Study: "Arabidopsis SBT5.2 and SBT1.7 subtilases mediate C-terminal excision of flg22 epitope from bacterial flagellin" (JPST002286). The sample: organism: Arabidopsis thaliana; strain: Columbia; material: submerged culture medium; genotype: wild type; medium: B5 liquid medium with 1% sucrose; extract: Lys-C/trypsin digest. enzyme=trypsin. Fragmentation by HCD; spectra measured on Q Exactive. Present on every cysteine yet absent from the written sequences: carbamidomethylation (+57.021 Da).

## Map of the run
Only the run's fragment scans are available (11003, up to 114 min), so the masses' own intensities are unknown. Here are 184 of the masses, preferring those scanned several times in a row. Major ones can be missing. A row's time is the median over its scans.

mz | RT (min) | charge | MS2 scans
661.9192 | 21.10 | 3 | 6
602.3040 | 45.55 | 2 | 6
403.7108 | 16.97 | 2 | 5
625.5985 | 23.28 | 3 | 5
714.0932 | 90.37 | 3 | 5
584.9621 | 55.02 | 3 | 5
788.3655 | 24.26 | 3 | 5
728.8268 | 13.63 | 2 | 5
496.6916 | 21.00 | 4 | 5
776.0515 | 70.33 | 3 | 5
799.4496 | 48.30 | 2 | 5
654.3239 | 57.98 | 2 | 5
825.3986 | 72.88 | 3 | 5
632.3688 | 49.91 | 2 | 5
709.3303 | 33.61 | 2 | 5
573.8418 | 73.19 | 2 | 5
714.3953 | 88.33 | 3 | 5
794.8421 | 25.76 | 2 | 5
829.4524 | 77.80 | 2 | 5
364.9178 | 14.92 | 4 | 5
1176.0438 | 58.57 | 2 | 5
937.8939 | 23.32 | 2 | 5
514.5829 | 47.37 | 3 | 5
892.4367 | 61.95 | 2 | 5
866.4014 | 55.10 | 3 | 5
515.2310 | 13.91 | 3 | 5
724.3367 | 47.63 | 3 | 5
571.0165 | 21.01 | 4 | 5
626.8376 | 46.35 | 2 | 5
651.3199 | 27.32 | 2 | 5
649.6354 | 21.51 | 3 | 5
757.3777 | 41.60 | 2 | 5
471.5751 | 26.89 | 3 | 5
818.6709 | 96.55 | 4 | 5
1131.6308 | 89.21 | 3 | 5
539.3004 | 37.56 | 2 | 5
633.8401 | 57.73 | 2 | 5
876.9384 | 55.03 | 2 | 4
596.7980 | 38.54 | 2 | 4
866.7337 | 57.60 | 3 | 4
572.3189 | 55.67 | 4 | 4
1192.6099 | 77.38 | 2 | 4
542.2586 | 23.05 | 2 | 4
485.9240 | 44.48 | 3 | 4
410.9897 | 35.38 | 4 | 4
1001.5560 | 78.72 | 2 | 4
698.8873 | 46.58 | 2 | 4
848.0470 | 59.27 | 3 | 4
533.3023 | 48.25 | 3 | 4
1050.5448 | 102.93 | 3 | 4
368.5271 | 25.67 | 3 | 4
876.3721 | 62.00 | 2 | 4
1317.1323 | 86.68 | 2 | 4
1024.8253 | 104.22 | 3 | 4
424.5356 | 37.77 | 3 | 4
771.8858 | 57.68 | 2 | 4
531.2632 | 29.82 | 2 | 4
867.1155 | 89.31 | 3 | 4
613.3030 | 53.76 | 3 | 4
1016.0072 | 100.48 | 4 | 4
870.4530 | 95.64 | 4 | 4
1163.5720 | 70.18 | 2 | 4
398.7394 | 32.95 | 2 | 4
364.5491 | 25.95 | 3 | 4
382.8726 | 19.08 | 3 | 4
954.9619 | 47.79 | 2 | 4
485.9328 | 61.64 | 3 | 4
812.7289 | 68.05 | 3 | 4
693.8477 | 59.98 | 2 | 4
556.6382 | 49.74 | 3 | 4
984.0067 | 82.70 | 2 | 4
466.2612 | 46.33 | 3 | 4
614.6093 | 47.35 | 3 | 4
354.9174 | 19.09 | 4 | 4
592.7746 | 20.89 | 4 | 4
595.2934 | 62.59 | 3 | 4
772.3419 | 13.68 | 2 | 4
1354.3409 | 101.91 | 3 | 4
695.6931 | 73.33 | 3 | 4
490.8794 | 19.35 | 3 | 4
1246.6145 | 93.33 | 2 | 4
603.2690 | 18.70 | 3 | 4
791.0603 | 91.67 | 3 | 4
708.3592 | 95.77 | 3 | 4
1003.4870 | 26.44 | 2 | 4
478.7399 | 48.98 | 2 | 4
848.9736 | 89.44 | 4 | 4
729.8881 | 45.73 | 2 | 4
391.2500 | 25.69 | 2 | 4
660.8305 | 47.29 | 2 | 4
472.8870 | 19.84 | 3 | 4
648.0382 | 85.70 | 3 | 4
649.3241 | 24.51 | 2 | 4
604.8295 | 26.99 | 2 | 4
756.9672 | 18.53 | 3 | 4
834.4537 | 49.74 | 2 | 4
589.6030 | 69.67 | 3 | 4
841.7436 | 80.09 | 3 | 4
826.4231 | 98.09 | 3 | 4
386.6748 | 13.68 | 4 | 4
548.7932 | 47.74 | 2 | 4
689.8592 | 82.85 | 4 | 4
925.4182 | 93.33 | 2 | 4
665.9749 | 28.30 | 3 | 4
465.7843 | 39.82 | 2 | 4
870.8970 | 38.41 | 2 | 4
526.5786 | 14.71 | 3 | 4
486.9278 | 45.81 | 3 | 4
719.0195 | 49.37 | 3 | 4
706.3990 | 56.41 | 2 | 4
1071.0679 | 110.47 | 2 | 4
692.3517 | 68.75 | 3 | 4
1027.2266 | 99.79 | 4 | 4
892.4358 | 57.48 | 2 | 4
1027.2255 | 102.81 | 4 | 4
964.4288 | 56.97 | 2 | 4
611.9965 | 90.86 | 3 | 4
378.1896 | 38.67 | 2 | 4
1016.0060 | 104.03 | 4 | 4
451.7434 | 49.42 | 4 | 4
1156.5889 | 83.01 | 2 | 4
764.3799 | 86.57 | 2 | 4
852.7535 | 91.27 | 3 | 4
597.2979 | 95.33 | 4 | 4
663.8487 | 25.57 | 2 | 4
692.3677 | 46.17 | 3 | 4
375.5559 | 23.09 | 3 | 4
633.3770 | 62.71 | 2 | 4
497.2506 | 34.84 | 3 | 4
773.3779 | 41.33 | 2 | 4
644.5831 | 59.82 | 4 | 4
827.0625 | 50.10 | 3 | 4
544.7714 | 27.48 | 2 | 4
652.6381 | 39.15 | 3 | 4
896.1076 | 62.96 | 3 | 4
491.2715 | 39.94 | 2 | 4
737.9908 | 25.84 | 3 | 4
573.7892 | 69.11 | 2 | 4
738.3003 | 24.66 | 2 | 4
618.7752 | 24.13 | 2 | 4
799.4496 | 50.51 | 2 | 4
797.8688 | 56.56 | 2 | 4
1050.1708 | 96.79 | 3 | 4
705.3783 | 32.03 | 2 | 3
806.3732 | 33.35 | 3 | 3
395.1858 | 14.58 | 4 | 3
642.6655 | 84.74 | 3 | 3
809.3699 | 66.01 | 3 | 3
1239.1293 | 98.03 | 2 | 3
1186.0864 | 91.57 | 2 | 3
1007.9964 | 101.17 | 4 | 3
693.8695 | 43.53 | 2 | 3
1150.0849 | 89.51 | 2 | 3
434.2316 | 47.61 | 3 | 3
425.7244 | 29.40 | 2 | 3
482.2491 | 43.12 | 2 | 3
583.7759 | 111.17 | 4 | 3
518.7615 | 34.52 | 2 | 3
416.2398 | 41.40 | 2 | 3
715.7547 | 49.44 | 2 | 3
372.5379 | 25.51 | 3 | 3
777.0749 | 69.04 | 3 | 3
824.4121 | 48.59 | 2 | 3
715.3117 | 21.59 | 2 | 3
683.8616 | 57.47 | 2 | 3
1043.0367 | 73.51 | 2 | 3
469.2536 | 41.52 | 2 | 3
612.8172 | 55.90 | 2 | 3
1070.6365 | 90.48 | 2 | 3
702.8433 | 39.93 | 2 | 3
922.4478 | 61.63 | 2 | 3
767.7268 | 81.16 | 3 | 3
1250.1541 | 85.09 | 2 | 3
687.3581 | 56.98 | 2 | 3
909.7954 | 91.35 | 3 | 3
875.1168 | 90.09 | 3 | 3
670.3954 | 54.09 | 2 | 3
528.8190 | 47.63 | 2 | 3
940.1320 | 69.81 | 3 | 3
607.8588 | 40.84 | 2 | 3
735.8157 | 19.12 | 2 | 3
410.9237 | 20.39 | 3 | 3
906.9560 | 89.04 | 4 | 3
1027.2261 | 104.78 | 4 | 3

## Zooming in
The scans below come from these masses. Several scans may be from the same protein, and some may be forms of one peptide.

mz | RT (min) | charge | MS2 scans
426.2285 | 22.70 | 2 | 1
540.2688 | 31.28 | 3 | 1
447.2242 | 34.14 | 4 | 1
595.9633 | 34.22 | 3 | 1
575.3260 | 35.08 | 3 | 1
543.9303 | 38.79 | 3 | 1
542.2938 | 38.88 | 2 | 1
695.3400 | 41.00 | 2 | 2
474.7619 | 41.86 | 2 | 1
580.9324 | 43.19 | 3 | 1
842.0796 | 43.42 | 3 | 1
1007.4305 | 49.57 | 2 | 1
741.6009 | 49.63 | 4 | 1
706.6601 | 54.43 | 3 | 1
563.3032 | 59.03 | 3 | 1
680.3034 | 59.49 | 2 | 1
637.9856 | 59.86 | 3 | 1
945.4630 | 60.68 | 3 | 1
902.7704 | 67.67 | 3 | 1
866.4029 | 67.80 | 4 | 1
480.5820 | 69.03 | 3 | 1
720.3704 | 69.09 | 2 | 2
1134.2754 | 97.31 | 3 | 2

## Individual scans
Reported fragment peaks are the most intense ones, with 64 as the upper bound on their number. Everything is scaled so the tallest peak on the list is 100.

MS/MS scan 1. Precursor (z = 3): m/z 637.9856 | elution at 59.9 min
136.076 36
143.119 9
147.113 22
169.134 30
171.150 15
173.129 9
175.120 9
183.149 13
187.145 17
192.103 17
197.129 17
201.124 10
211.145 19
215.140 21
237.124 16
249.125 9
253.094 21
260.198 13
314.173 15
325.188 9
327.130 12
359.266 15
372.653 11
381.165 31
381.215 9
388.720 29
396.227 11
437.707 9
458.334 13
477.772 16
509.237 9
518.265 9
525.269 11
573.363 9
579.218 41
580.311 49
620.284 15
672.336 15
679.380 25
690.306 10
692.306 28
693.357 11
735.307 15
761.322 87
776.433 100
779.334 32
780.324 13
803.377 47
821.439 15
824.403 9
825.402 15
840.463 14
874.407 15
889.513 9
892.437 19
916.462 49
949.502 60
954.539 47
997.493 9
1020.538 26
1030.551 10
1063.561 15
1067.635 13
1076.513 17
Fragment ions:
147.113,y1 +K
260.198,y2 +I
359.266,y3 +V
458.334,y4 +V
573.363,y5 +D
949.502,y9
1020.538,y10 +A
253.094,b2 +DH
579.218,b5 +PDN
692.306,b6 +I
779.334,b7 +S
761.322,b7-H2O
381.165,b7-H2O^2+
874.407,b8-H2O
437.707,b8-H2O^2+
314.173,int. DVV
327.130,int. PDN
Candidates, best first:
- DHPDNISLAGDGFDVVIK | 99%
Source protein: Peroxidase 73 (PER73, Q43873, Arabidopsis thaliana)

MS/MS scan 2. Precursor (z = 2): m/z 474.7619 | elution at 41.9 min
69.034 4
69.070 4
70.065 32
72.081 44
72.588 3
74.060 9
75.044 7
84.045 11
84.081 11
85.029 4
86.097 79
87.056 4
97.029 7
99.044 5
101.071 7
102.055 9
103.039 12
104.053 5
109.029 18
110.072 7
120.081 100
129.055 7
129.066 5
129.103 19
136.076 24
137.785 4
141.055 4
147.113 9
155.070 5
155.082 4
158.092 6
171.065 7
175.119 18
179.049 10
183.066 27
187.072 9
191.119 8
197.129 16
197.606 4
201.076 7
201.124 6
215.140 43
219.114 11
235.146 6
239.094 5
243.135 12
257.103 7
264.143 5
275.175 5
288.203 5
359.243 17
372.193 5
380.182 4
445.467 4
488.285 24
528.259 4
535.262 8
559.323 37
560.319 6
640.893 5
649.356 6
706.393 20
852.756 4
Fragment ions:
175.119,y1 +R
288.203,y2 +L
359.243,y3 +A
488.285,y4 +E
559.323,y5 +A
706.393,y6 +F
243.135,b2 +EL
158.092,y1-NH3
372.193,b3-H2O
102.055,a1
215.140,a2
191.119,int. FA-CO
219.114,int. FA
84.045,imm E-H2O
86.097,imm L/I
120.081,imm F
Candidates, best first:
- ELFAEALR | 99%
Source protein: Inositol-phosphate phosphatase (VTC4, Q9M8S8, Arabidopsis thaliana)

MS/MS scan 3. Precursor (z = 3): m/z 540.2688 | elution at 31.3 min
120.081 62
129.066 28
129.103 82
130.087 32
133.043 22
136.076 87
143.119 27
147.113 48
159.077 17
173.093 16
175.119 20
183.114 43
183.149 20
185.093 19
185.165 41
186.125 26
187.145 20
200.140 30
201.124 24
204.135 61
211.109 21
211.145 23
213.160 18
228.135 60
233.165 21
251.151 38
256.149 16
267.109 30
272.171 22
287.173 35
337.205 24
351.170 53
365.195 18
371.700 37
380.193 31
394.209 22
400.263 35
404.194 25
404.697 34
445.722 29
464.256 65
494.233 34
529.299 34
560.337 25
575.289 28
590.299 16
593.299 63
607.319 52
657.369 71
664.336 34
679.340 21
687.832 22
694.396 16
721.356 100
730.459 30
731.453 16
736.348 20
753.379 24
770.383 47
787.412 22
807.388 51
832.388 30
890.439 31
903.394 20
Fragment ions:
147.113,y1 +K
204.135,y2 +G
351.170,y3 +M[+15.9949]
464.256,y4 +L
593.299,y5 +E
664.336,y6 +A
721.356,y7 +G
228.135,b2 +LN
607.319,b5 +IHE
770.383,b6 +Y
129.103,y1-H2O
130.087,y1-NH3
186.125,y2-H2O
287.173,y3-CH4SO
529.299,y5-CH4SO
575.289,y5-H2O
832.388,y8-NH3
211.109,b2-NH3
590.299,b5-NH3
200.140,a2
365.195,int. NIH
380.193,int. IHE
494.233,int. NIHE
136.076,imm Y
Candidates, best first:
- LNIHEYQGAELM[+15.9949]GK | 99%
Source protein: Succinate--CoA ligase [ADP-forming] subunit beta, mitochondrial (At2g20420, O82662, Arabidopsis thaliana)

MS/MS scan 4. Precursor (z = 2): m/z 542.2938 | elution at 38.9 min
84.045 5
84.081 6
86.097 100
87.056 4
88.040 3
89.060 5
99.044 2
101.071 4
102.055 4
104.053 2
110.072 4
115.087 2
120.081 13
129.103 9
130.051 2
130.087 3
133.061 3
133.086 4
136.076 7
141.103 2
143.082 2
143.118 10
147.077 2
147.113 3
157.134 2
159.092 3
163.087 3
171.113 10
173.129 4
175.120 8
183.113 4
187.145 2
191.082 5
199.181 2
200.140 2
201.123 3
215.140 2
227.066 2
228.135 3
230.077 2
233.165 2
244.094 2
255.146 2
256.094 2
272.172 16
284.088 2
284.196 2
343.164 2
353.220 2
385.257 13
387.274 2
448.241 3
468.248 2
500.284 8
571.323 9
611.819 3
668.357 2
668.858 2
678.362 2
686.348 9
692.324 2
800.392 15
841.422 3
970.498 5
Fragment ions:
175.120,y1 +R
272.172,y2 +P
385.257,y3 +I
500.284,y4 +D
571.323,y5 +A
686.348,y6 +D
800.392,y7 +N
970.498,y9 +GL
171.113,b2 +LG
284.196,b3 +L
255.146,y2-NH3
448.241,y8-H2O^2+
143.118,a2
200.140,int. LN-CO
228.135,int. LN
230.077,int. ND
343.164,int. LND
86.097,imm L/I
87.056,imm N
88.040,imm D
Candidates, best first:
- LGLNDADIPR | 99%
Source protein: Aspartyl/glutamyl-tRNA(Asn/Gln) amidotransferase subunit C (gatC, Q87WS0, Pseudomonas syringae)

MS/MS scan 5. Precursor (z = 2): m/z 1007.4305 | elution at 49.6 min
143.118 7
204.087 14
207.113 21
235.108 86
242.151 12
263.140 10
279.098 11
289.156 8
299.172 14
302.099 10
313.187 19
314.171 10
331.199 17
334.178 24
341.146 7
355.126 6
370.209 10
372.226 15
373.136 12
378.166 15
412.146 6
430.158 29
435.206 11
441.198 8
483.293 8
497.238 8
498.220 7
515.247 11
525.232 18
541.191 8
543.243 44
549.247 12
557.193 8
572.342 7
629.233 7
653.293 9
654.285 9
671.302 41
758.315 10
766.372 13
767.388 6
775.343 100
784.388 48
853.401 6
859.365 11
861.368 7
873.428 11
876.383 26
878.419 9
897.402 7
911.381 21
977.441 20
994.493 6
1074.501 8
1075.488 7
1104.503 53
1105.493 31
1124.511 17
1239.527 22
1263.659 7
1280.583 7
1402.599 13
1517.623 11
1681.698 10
Fragment ions:
435.206,y3 +CQK
549.247,y4 +N
876.383,y7 +TPE
977.441,y8 +T
1124.511,y9 +F
1402.599,y11 +YD
1517.623,y12 +D
235.108,b2 +YA
334.178,b3 +V
497.238,b4 +Y
1239.527,b10
758.315,y6-NH3
859.365,y7-NH3
207.113,a2
341.146,int. PEN
378.166,int. VYD
557.193,int. YDYD
629.233,int. PENCQ
Candidates, best first:
- YAVYDYDFTTPENCQK | 99%
Source protein: Actin-depolymerizing factor 10 (ADF10, Q9LQ81, Arabidopsis thaliana)

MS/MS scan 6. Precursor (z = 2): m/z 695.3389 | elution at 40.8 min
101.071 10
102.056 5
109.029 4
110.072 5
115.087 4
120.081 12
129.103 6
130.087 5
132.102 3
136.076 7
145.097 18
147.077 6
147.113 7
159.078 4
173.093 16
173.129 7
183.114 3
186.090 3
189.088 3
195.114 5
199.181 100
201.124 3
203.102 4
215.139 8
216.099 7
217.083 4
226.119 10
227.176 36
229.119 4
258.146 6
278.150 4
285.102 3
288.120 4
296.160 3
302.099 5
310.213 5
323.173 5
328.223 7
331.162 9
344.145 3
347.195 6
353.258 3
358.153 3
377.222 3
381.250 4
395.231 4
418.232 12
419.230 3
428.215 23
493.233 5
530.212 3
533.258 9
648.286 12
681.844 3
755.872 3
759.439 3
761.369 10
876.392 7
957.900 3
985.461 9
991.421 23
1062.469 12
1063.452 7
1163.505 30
Fragment ions:
147.113,y1 +K
347.195,y3 +AE
418.232,y4 +A
533.258,y5 +D
648.286,y6 +D
761.369,y7 +L
876.392,y8 +D
991.421,y9 +D
1062.469,y10 +A
1163.505,y11 +T
227.176,b2 +LI
328.223,b3 +T
129.103,y1-H2O
130.087,y1-NH3
258.146,y2-H2O
310.213,b3-H2O
381.250,b4-H2O
199.181,a2
145.097,int. TA-CO
173.093,int. TA
201.124,int. DL-CO
215.139,int. IT
229.119,int. DL
288.120,int. TAD
302.099,int. ADD
344.145,int. DDL
102.056,imm E
Candidates, best first:
- LITADDLDDAAEK | 99%
Source protein: Succinate--CoA ligase [ADP-forming] subunit beta, mitochondrial (At2g20420, O82662, Arabidopsis thaliana)

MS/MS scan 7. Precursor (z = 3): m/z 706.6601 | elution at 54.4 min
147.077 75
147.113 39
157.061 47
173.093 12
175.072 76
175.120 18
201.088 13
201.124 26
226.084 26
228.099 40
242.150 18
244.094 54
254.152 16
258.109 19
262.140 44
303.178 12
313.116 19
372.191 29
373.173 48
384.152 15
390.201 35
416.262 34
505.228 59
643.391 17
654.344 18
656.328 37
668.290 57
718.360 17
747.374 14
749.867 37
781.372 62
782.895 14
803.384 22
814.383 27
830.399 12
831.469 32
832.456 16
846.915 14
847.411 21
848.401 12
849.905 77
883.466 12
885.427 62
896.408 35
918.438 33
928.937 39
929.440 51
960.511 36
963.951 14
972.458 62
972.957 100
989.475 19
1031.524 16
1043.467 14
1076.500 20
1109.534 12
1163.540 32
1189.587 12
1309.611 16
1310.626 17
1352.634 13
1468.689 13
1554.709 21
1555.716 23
Fragment ions:
147.113,y1 +K
262.140,y2 +D
390.201,y3 +Q
505.228,y4 +D
668.290,y5 +Y
781.372,y6 +L
896.408,y7 +D
1043.467,y8 +F
749.867,y12^2+
814.383,y13^2+ +E
849.905,y14^2+ +A
885.427,y15^2+ +A
972.458,y17^2+ +SS
175.072,b2 +SS
372.191,y3-H2O
373.173,y3-NH3
963.951,y17-NH3^2+
157.061,b2-H2O
244.094,b3-H2O
147.077,a2
173.093,int. AE-CO
201.088,int. AE
972.957,y17^2+ 13C
Candidates, best first:
- SSSSAAEIRDAFDLYDQDK | 99%
Source protein: Probable calcium-binding protein CML27 (CML27, Q9LE22, Arabidopsis thaliana)

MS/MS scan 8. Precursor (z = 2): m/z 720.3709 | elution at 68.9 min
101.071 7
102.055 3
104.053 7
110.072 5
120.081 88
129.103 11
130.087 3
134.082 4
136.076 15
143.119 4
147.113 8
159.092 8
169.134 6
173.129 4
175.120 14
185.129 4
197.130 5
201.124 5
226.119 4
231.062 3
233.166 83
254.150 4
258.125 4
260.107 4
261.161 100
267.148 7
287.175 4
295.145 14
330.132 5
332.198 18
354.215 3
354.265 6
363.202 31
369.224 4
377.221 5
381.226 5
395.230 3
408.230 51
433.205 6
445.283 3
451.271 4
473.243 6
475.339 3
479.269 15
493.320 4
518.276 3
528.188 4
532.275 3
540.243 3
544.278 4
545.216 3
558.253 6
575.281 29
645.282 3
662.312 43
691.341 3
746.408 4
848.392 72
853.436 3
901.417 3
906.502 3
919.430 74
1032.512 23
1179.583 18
Fragment ions:
175.120,y1 +R
363.202,y3 +TS
575.281,y5 +PD
662.312,y6 +S
848.392,y7 +W
919.430,y8 +A
1032.512,y9 +I
1179.583,y10 +F
261.161,b2 +IF
408.230,b3 +F
558.253,y5-NH3
645.282,y6-NH3
901.417,y8-H2O
233.166,a2
185.129,int. IA
258.125,int. AW
267.148,int. FF-CO
295.145,int. FF
332.198,int. FIA
479.269,int. FFIA
518.276,int. FIAW
120.081,imm F
159.092,imm W
Candidates, best first:
- IFFIAWSPDTSR | 99%
Source protein: Actin-depolymerizing factor 10 (ADF10, Q9LQ81, Arabidopsis thaliana) (or a close relative)

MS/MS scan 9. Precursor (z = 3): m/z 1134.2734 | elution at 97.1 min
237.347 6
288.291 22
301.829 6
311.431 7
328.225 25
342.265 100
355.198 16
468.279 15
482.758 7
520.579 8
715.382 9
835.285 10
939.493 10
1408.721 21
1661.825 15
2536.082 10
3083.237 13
Fragment ions: none
Candidates, best first: unassigned

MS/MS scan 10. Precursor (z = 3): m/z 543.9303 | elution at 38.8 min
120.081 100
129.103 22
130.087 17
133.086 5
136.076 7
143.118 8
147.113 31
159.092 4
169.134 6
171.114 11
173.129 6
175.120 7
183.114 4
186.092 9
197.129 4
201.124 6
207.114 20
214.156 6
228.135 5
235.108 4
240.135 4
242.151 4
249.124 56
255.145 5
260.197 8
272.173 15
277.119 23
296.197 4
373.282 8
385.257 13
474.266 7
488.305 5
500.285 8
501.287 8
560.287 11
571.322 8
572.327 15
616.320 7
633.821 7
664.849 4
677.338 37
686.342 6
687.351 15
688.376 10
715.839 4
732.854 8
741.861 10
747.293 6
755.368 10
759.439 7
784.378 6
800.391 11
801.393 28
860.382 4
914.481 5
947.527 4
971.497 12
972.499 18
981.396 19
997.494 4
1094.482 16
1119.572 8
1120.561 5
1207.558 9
Fragment ions:
147.113,y1 +K
260.197,y2 +I
373.282,y3 +L
488.305,y4 +D
947.527,y8
474.266,y8^2+
1119.572,y10 +GD
560.287,y10^2+
633.821,y11^2+ +F
677.338,y12^2+ +S
741.861,y13^2+ +E
277.119,b2 +FE
129.103,y1-H2O
130.087,y1-NH3
732.854,y13-H2O^2+
249.124,a2
207.114,int. SF-CO
235.108,int. SF
120.081,imm F
Candidates, best first:
- FESFGDSSREDLIK | 99%
Source protein: Proteasome subunit alpha type-1-A (PAF1, P34066, Arabidopsis thaliana)

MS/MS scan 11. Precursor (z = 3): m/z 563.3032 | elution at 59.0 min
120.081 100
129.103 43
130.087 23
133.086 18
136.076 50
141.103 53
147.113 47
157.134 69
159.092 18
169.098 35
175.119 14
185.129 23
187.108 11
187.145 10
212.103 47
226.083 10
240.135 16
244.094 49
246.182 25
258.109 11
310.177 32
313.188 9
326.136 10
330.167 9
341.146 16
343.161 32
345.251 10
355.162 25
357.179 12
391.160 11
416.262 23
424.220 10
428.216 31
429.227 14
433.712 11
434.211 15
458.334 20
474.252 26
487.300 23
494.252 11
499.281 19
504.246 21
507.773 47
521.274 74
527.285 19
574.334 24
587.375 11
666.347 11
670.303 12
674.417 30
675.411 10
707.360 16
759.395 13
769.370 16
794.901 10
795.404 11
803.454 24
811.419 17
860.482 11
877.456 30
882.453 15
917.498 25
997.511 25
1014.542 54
Fragment ions:
147.113,y1 +K
246.182,y2 +V
345.251,y3 +V
458.334,y4 +L
587.375,y5 +E
674.417,y6 +S
803.454,y7 +E
917.498,y8 +N
1014.542,y9 +P
185.129,b2 +AI
313.188,b3 +Q
428.216,b4 +D
527.285,b5 +V
129.103,y1-H2O
130.087,y1-NH3
157.134,a2
330.167,int. SEL
341.146,int. PNE
343.161,int. QDV
357.179,int. IQD
670.303,int. PNESEL
120.081,imm F
Candidates, best first:
- AIQDVFPNESELVVK | 99%
Source protein: Succinate--CoA ligase [ADP-forming] subunit beta, mitochondrial (At2g20420, O82662, Arabidopsis thaliana)

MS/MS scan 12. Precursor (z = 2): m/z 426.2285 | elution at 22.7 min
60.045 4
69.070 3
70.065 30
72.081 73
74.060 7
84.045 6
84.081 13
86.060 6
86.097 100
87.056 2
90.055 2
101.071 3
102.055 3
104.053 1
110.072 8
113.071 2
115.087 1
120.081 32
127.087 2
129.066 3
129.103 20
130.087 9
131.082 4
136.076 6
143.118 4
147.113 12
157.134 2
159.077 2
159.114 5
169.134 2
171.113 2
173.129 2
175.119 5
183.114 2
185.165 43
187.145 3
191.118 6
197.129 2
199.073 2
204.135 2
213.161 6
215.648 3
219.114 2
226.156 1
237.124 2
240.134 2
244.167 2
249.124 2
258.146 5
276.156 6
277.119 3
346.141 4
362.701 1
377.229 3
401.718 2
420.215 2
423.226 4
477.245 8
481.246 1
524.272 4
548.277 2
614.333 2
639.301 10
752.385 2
Fragment ions:
147.113,y1 +K
276.156,y2 +E
423.226,y3 +F
524.272,y4 +T
639.301,y5 +D
752.385,y6 +I
213.161,b2 +VI
129.103,y1-H2O
130.087,y1-NH3
258.146,y2-H2O
185.165,a2
249.124,int. TF
277.119,int. FE
72.081,imm V
74.060,imm T
84.045,imm E-H2O
84.081,imm K-NH3
86.097,imm L/I
102.055,imm E
120.081,imm F
Candidates, best first:
- VIDTFEK | 99%
Source protein: Proteasome subunit alpha type-1-A (PAF1, P34066, Arabidopsis thaliana) (or a close relative)

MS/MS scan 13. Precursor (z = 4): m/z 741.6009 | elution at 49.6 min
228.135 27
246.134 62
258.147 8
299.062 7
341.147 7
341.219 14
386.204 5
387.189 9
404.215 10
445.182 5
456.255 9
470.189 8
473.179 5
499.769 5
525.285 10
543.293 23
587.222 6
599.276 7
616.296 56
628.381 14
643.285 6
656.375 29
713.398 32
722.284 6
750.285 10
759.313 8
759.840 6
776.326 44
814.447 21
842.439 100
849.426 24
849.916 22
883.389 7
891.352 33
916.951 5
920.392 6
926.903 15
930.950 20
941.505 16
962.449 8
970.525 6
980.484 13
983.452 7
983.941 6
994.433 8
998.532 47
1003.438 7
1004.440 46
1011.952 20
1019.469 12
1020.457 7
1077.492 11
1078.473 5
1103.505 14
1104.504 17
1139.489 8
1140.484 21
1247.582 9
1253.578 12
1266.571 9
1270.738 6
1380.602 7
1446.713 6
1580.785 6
Fragment ions:
404.215,y3 +QEK
616.296,y5 +PD
776.326,y6 +C
891.352,y7 +D
1004.440,y8 +L
1103.505,y9 +V
1266.571,y10 +Y
1380.602,y11 +N
926.903,y15^2+
983.452,y16^2+ +I
1011.952,y17^2+ +G
456.255,b4
543.293,b5 +S
656.375,b6 +I
713.398,b7 +G
842.439,b8 +E
941.505,b9 +V
998.532,b10 +G
499.769,b10^2+
1446.713,b14
849.426,b16^2+ +HN
930.950,b17^2+ +Y
980.484,b18^2+ +V
258.147,y2-H2O
386.204,y3-H2O
387.189,y3-NH3
599.276,y5-NH3
1003.438,y17-NH3^2+
525.285,b5-H2O
628.381,a6
814.447,a8
228.135,int. GIG
341.147,int. PDQ
470.189,int. PDQE
473.179,int. GYDH
1104.504,y9 13C
Candidates, best first:
- RIGESIGEVGIGYDHNYVLDCPDQEK | 99%
Source protein: Aldose 1-epimerase (At3g17940, A0A384KAZ8, Arabidopsis thaliana)

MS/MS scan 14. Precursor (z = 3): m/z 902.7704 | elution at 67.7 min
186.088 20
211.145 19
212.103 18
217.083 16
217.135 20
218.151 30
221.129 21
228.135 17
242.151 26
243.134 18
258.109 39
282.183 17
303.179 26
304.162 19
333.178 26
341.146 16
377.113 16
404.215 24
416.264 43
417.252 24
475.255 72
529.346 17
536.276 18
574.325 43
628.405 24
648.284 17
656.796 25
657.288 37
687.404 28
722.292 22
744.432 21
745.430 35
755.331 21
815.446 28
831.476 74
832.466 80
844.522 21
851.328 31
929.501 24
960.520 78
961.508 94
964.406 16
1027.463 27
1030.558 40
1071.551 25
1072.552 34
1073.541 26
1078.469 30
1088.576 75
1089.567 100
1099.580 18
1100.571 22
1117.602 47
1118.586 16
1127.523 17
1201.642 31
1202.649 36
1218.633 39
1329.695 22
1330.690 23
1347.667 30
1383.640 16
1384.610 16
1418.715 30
Fragment ions:
218.151,y2 +AK
333.178,y3 +D
404.215,y4 +A
475.255,y5 +A
574.325,y6 +V
687.404,y7 +L
929.501,y9 +NQ
1030.558,y10 +T
1117.602,y11 +S
1218.633,y12 +T
1347.667,y13 +E
1418.715,y14 +A
217.083,b2 +TD
377.113,b3 +C
722.292,b6 +TML
851.328,b7 +E
964.406,b8 +I
1078.469,b9 +N
1099.580,y11-H2O
1100.571,y11-NH3
242.151,int. VAA
258.109,int. AAD
282.183,int. PLA
Candidates, best first:
- TDCTMLEINPLAETSTNQLVAADAK | 99%
Source protein: Succinate--CoA ligase [ADP-forming] subunit beta, mitochondrial (At2g20420, O82662, Arabidopsis thaliana)

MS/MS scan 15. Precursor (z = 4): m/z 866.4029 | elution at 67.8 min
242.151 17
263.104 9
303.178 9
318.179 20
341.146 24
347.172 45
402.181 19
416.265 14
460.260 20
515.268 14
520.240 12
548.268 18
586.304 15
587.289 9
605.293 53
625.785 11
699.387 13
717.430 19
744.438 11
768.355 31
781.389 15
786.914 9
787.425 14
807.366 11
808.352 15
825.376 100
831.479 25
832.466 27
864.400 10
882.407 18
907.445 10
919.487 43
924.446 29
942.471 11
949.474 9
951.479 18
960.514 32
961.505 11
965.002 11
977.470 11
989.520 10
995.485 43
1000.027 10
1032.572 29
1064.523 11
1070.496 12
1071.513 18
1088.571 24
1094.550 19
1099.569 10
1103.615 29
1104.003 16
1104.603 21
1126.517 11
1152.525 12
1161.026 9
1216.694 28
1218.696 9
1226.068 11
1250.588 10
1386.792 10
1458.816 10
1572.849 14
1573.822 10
Fragment ions:
318.179,y3 +NGK
548.268,y5 +TE
605.293,y6 +G
768.355,y7 +Y
924.446,y9 +VG
1094.550,y11 +VA
951.479,y19^2+
1161.026,y23^2+
347.172,b3 +AFQ
460.260,b4 +L
825.376,b7 +YDS
882.407,b8 +G
995.485,b9 +I
942.471,y19-H2O^2+
1152.525,y23-NH3^2+
807.366,b7-H2O
808.352,b7-NH3
864.400,b8-H2O
977.470,b9-H2O
1226.068,b23-NH3^2+
242.151,int. QL
263.104,int. FD
520.240,int. QLYD
Candidates, best first:
- AFQLYDSGIFDGSCGTQLDHGVVAVGYGTENGK | 90%
Source protein: Cysteine proteinase RD21A (RD21A, P43297, Arabidopsis thaliana)
Apparently also in the isolation window: ICAGILAISDGLLTTGR/2 at m/z 865.98, with b4 402.181, b5 515.268, b7 699.387, y7 717.430, y9 919.487, y10 1032.572, y11 1103.615, y12 1216.694, y14 1386.792

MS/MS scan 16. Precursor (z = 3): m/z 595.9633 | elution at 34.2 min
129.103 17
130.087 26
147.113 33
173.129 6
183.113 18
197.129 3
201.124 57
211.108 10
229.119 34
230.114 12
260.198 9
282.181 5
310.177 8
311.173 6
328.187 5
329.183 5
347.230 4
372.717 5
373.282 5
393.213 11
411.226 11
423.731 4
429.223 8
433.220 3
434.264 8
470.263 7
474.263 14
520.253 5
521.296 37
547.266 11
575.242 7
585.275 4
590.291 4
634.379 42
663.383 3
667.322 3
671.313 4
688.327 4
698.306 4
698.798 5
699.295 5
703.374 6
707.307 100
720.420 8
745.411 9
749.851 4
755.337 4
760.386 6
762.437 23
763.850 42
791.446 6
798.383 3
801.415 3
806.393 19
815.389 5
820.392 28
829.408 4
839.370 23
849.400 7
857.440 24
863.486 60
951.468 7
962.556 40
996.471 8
Against scan 10, this peptide measures about 156.10 Da heavier. The peaks in common include scan 10's y1, y2, y3 and y8^2+. Shifted by that mass: scan 10's b2 to 433.220 (b3 here).
Fragment ions:
147.113,y1 +K
260.198,y2 +I
373.282,y3 +L
474.263,y8^2+
815.389,y14^2+
433.220,b3 +RFE
520.253,b4 +S
667.322,b5 +F
839.370,b7 +GD
585.275,b10^2+ +SSR
707.307,b12^2+ +ED
763.850,b13^2+ +L
820.392,b14^2+ +I
129.103,y1-H2O
130.087,y1-NH3
806.393,y14-H2O^2+
698.306,b12-H2O^2+
698.798,b12-NH3^2+
755.337,b13-NH3^2+
590.291,prec-NH3^3+
699.295,b12-NH3^2+ 13C
Candidates, best first:
- RFESFGDSSREDLIK | 99%
Source protein: Proteasome subunit alpha type-1-A (PAF1, P34066, Arabidopsis thaliana)

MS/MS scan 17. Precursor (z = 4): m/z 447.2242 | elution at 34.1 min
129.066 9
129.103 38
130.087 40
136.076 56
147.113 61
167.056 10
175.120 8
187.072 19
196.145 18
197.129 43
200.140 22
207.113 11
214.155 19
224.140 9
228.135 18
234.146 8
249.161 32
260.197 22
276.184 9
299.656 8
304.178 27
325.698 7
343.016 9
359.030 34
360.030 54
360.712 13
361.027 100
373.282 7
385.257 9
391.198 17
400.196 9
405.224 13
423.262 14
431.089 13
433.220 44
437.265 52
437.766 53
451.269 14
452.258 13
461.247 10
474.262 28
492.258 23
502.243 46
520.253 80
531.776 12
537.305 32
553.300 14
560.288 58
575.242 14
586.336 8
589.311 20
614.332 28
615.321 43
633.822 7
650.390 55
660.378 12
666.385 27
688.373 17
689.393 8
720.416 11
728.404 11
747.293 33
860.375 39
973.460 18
Same neutral mass as scan 16, at another charge and at about the same time. Recurring here: scan 16's b3, b4, y1, y2, y3 and y8^2+.
Fragment ions:
147.113,y1 +K
260.197,y2 +I
373.282,y3 +L
474.262,y8^2+
531.776,y9^2+ +D
560.288,y10^2+ +G
633.822,y11^2+ +F
304.178,b2 +RF
433.220,b3 +E
520.253,b4 +S
129.103,y1-H2O
130.087,y1-NH3
502.243,b4-H2O
276.184,a2
405.224,a3
492.258,a4
Candidates, best first:
- RFESFGDSSREDLIK | 99%
Source protein: Proteasome subunit alpha type-1-A (PAF1, P34066, Arabidopsis thaliana)

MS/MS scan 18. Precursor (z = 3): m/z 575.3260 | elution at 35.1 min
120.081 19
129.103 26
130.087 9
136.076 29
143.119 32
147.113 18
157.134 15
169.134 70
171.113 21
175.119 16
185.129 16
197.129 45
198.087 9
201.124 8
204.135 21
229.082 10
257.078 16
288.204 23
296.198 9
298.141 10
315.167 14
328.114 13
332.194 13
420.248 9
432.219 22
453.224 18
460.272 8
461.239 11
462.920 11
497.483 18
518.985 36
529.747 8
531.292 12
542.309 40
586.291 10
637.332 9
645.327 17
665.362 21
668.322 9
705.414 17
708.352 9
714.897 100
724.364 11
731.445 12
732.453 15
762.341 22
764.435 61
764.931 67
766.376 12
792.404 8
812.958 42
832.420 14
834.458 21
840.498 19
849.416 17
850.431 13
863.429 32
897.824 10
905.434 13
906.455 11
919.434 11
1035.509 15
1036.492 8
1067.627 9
Fragment ions:
147.113,y1 +K
204.135,y2 +G
332.194,y3 +Q
461.239,y4 +E
832.420,y8
665.362,y12^2+
714.897,y13^2+ +V
764.435,y14^2+ +V
812.958,y15^2+ +P
542.309,y15^3+
197.129,b2 +VP
296.198,b3 +V
129.103,y1-H2O
130.087,y1-NH3
315.167,y3-NH3
169.134,a2
764.931,y14^2+ 13C
Candidates, best first:
- VPVVVRLEGTNVEQGK | 99%
Source protein: Succinate--CoA ligase [ADP-forming] subunit beta, mitochondrial (At2g20420, O82662, Arabidopsis thaliana)
Apparently also in the isolation window: LATPELEYGR/2 at m/z 574.80, with y1 175.119, b2 185.129, y5 637.332, y6 766.376, y7 863.429, y9 1035.509

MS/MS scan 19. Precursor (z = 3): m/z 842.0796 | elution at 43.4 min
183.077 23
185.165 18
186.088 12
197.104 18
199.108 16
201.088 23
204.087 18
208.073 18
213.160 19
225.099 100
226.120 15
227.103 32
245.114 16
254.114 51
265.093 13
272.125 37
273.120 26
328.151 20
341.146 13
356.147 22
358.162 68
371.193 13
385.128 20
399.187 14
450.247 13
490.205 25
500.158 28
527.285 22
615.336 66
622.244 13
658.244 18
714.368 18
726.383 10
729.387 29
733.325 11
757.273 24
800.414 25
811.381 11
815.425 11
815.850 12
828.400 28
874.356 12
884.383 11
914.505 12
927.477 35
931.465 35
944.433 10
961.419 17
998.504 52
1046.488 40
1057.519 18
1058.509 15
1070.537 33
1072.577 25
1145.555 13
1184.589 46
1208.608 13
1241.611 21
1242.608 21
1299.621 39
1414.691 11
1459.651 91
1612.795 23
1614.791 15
Fragment ions:
615.336,y5
729.387,y6 +N
800.414,y7 +A
931.465,y8 +M
1046.488,y9 +D
1145.555,y10 +V
1414.691,y13 +PAT
1612.795,y15 +PT
201.088,b2 +[+42.0106]-AS
272.125,b3 +A
1299.621,y12-H2O
183.077,b2-H2O
254.114,b3-H2O
273.120,int. SAN
328.151,int. PET
341.146,int. NPE
356.147,int. PEE
371.193,int. TPAT
399.187,int. PETA
527.285,int. PETAK
Candidates, best first:
- [+42.0106]-ASANPETAKPTPATVDMANPEELK | 90%
Source protein: Probable calcium-binding protein CML27 (CML27, Q9LE22, Arabidopsis thaliana)

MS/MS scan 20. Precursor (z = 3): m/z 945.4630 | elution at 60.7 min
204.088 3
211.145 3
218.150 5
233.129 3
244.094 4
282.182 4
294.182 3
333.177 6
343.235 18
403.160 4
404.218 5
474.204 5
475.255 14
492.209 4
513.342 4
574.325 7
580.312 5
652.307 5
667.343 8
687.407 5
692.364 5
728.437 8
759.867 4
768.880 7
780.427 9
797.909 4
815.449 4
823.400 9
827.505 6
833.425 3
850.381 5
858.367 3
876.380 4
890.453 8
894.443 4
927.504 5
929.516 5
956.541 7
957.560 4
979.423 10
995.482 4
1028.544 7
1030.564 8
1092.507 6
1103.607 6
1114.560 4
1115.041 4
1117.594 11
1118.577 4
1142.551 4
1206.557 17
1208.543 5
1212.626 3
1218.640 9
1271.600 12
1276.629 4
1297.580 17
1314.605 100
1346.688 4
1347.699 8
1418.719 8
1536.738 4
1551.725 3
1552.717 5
Relative to scan 14, the neutral mass is about 128.08 Da heavier. Recurring here: that scan's y5, y6, y7, y9, y10, y11, y12 and y14. Moved by the same mass: that scan's b6 to 850.381 (b7 here), b7 to 979.423 (b8 here), b8 to 1092.507 (b9 here), b9 to 1206.557 (b10 here).
Fragment ions:
218.150,y2 +AK
333.177,y3 +D
404.218,y4 +A
475.255,y5 +A
574.325,y6 +V
687.407,y7 +L
815.449,y8 +Q
929.516,y9 +N
1030.564,y10 +T
1117.594,y11 +S
1218.640,y12 +T
1347.699,y13 +E
1418.719,y14 +A
850.381,b7
979.423,b8 +E
1092.507,b9 +I
1206.557,b10 +N
652.307,b11^2+ +P
282.182,int. PLA
Candidates, best first:
- KTDCTMLEINPLAETSTNQLVAADAK | 90%
Source protein: Succinate--CoA ligase [ADP-forming] subunit beta, mitochondrial (At2g20420, O82662, Arabidopsis thaliana)

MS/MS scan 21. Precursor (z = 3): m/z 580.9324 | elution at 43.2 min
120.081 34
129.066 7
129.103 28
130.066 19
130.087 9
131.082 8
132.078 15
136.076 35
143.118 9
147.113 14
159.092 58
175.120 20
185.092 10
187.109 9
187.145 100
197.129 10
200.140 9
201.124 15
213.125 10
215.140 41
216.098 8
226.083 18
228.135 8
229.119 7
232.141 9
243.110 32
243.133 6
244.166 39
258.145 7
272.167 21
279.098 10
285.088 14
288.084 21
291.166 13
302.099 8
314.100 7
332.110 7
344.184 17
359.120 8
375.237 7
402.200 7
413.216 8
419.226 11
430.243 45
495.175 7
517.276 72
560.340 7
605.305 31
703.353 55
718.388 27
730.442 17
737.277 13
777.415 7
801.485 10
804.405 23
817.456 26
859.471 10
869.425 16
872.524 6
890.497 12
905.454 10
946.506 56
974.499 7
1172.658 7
Fragment ions:
175.120,y1 +R
232.141,y2 +G
430.243,y4 +PT
517.276,y5 +S
703.353,y6 +W
804.405,y7 +T
905.454,y8 +T
243.110,b2 +NQ
737.277,b6
413.216,y4-NH3
226.083,b2-NH3
314.100,int. DTD-H2O
332.110,int. DTD
495.175,int. YDTD
136.076,imm Y
159.092,imm W
Candidates, best first:
- NQYDTDVTTWSPTGR | 99%
Source protein: Proteasome subunit alpha type-1-A (PAF1, P34066, Arabidopsis thaliana) (or a close relative)

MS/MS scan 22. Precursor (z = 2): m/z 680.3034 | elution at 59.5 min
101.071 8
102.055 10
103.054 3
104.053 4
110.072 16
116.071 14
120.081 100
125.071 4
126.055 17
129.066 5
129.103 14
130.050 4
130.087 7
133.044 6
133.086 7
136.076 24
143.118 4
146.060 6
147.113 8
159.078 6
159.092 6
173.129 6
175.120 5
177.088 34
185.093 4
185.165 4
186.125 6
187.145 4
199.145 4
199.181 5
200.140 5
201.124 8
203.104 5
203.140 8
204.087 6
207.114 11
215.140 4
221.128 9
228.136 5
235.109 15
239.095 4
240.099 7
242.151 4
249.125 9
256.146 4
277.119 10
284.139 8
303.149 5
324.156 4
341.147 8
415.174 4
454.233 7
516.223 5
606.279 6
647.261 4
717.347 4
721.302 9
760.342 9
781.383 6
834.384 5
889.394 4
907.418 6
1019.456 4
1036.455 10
Fragment ions:
177.088,y2 +SA
324.156,y3 +F
415.174,b3 +YNH
516.223,b4 +T
647.261,b5 +M
760.342,b6 +L
907.418,b7 +F
1036.455,b8 +E
159.078,y2-H2O
889.394,b7-H2O
207.114,int. FS-CO
235.109,int. FS
249.125,int. FE-CO
277.119,int. FE
102.055,imm E
104.053,imm M
110.072,imm H
120.081,imm F
136.076,imm Y
Candidates, best first:
- YNHTMLFEFSA | 99%
Source protein: Aldose 1-epimerase (At3g17940, A0A384KAZ8, Arabidopsis thaliana)

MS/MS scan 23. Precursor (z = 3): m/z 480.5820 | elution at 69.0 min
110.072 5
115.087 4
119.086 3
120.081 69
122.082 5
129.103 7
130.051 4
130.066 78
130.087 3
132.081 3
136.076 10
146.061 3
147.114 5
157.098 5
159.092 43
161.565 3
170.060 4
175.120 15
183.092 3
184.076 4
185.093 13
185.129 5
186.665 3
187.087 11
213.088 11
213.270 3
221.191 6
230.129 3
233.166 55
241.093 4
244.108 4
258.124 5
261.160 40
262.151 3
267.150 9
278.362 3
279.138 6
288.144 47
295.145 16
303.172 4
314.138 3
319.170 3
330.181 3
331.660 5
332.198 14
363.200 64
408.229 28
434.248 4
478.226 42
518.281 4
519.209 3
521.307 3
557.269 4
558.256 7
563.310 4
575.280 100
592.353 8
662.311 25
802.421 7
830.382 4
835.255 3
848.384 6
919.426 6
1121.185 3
The same neutral mass as scan 8, at another charge and at about the same time. Shared peaks include scan 8's b2, b3, y1, y3, y5, y6, y7 and y8.
Fragment ions:
175.120,y1 +R
262.151,y2 +S
363.200,y3 +T
478.226,y4 +D
575.280,y5 +P
288.144,y5^2+
662.311,y6 +S
331.660,y6^2+
848.384,y7 +W
919.426,y8 +A
261.160,b2 +IF
408.229,b3 +F
521.307,b4 +I
592.353,b5 +A
557.269,y5-H2O
558.256,y5-NH3
279.138,y5-H2O^2+
830.382,y7-H2O
233.166,a2
157.098,int. SP-CO
185.093,int. SP
185.129,int. IA
213.088,int. PD
230.129,int. AW-CO
258.124,int. AW
267.150,int. FF-CO
295.145,int. FF
332.198,int. FIA
518.281,int. FIAW
120.081,imm F
159.092,imm W
Candidates, best first:
- IFFIAWSPDTSR | 99%
Source protein: Actin-depolymerizing factor 10 (ADF10, Q9LQ81, Arabidopsis thaliana) (or a close relative)

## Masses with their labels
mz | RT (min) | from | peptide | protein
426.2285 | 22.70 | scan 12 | VIDTFEK | PAF1 (or a close relative)
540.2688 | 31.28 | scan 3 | LNIHEYQGAELM[+15.9949]GK | At2g20420
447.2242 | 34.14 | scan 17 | RFESFGDSSREDLIK | PAF1
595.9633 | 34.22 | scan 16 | RFESFGDSSREDLIK | PAF1
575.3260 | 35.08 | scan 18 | VPVVVRLEGTNVEQGK | At2g20420
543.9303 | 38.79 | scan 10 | FESFGDSSREDLIK | PAF1
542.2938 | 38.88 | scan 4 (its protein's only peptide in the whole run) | LGLNDADIPR | gatC (rests on one peptide)
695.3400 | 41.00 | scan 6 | LITADDLDDAAEK | At2g20420
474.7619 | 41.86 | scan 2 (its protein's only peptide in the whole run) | ELFAEALR | VTC4 (rests on one peptide)
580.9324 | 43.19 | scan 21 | NQYDTDVTTWSPTGR | PAF1 (or a close relative)
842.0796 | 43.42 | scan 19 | [+42.0106]-ASANPETAKPTPATVDMANPEELK | CML27
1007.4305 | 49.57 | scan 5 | YAVYDYDFTTPENCQK | ADF10
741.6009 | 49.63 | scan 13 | RIGESIGEVGIGYDHNYVLDCPDQEK | Aldose 1-epimerase (A0A384KAZ8)
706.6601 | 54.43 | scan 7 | SSSSAAEIRDAFDLYDQDK | CML27
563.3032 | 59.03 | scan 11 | AIQDVFPNESELVVK | At2g20420
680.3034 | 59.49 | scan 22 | YNHTMLFEFSA | Aldose 1-epimerase (A0A384KAZ8)
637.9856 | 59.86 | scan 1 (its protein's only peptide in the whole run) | DHPDNISLAGDGFDVVIK | PER73 (rests on one peptide)
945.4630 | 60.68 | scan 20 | KTDCTMLEINPLAETSTNQLVAADAK | At2g20420
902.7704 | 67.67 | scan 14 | TDCTMLEINPLAETSTNQLVAADAK | At2g20420
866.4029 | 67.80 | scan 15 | AFQLYDSGIFDGSCGTQLDHGVVAVGYGTENGK | RD21A
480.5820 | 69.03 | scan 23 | IFFIAWSPDTSR | ADF10 (or a close relative)
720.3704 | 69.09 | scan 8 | IFFIAWSPDTSR | ADF10 (or a close relative)
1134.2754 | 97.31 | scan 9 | no label | -

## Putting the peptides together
- Scans 3, 6, 11, 14, 18 and 20: 6 peptides of Succinate--CoA ligase [ADP-forming] subunit beta, mitochondrial (At2g20420, O82662, Arabidopsis thaliana). These scans cover residues 27-40, 60-74, 224-249, 377-392 and 402-414 of its 421 residues.
- Scans 5, 8 and 23: 2 peptides of Actin-depolymerizing factor 10 (ADF10, Q9LQ81, Arabidopsis thaliana). These scans cover residues 67-82 and 85-96 of its 140 residues. 1 of the peptides could also come from a close relative.
- Scans 7 and 19: 2 peptides of Probable calcium-binding protein CML27 (CML27, Q9LE22, Arabidopsis thaliana). These scans cover residues 2-25 and 86-104 of its 170 residues.
- Scans 10, 12, 16, 17 and 21: 4 peptides of Proteasome subunit alpha type-1-A (PAF1, P34066, Arabidopsis thaliana). These scans cover residues 4-18, 175-189 and 231-237 of its 278 residues. 2 of the peptides could also come from a close relative.
- Scans 13 and 22: 2 peptides of Aldose 1-epimerase (At3g17940, A0A384KAZ8, Arabidopsis thaliana). These scans cover residues 227-252 and 331-341 of its 341 residues.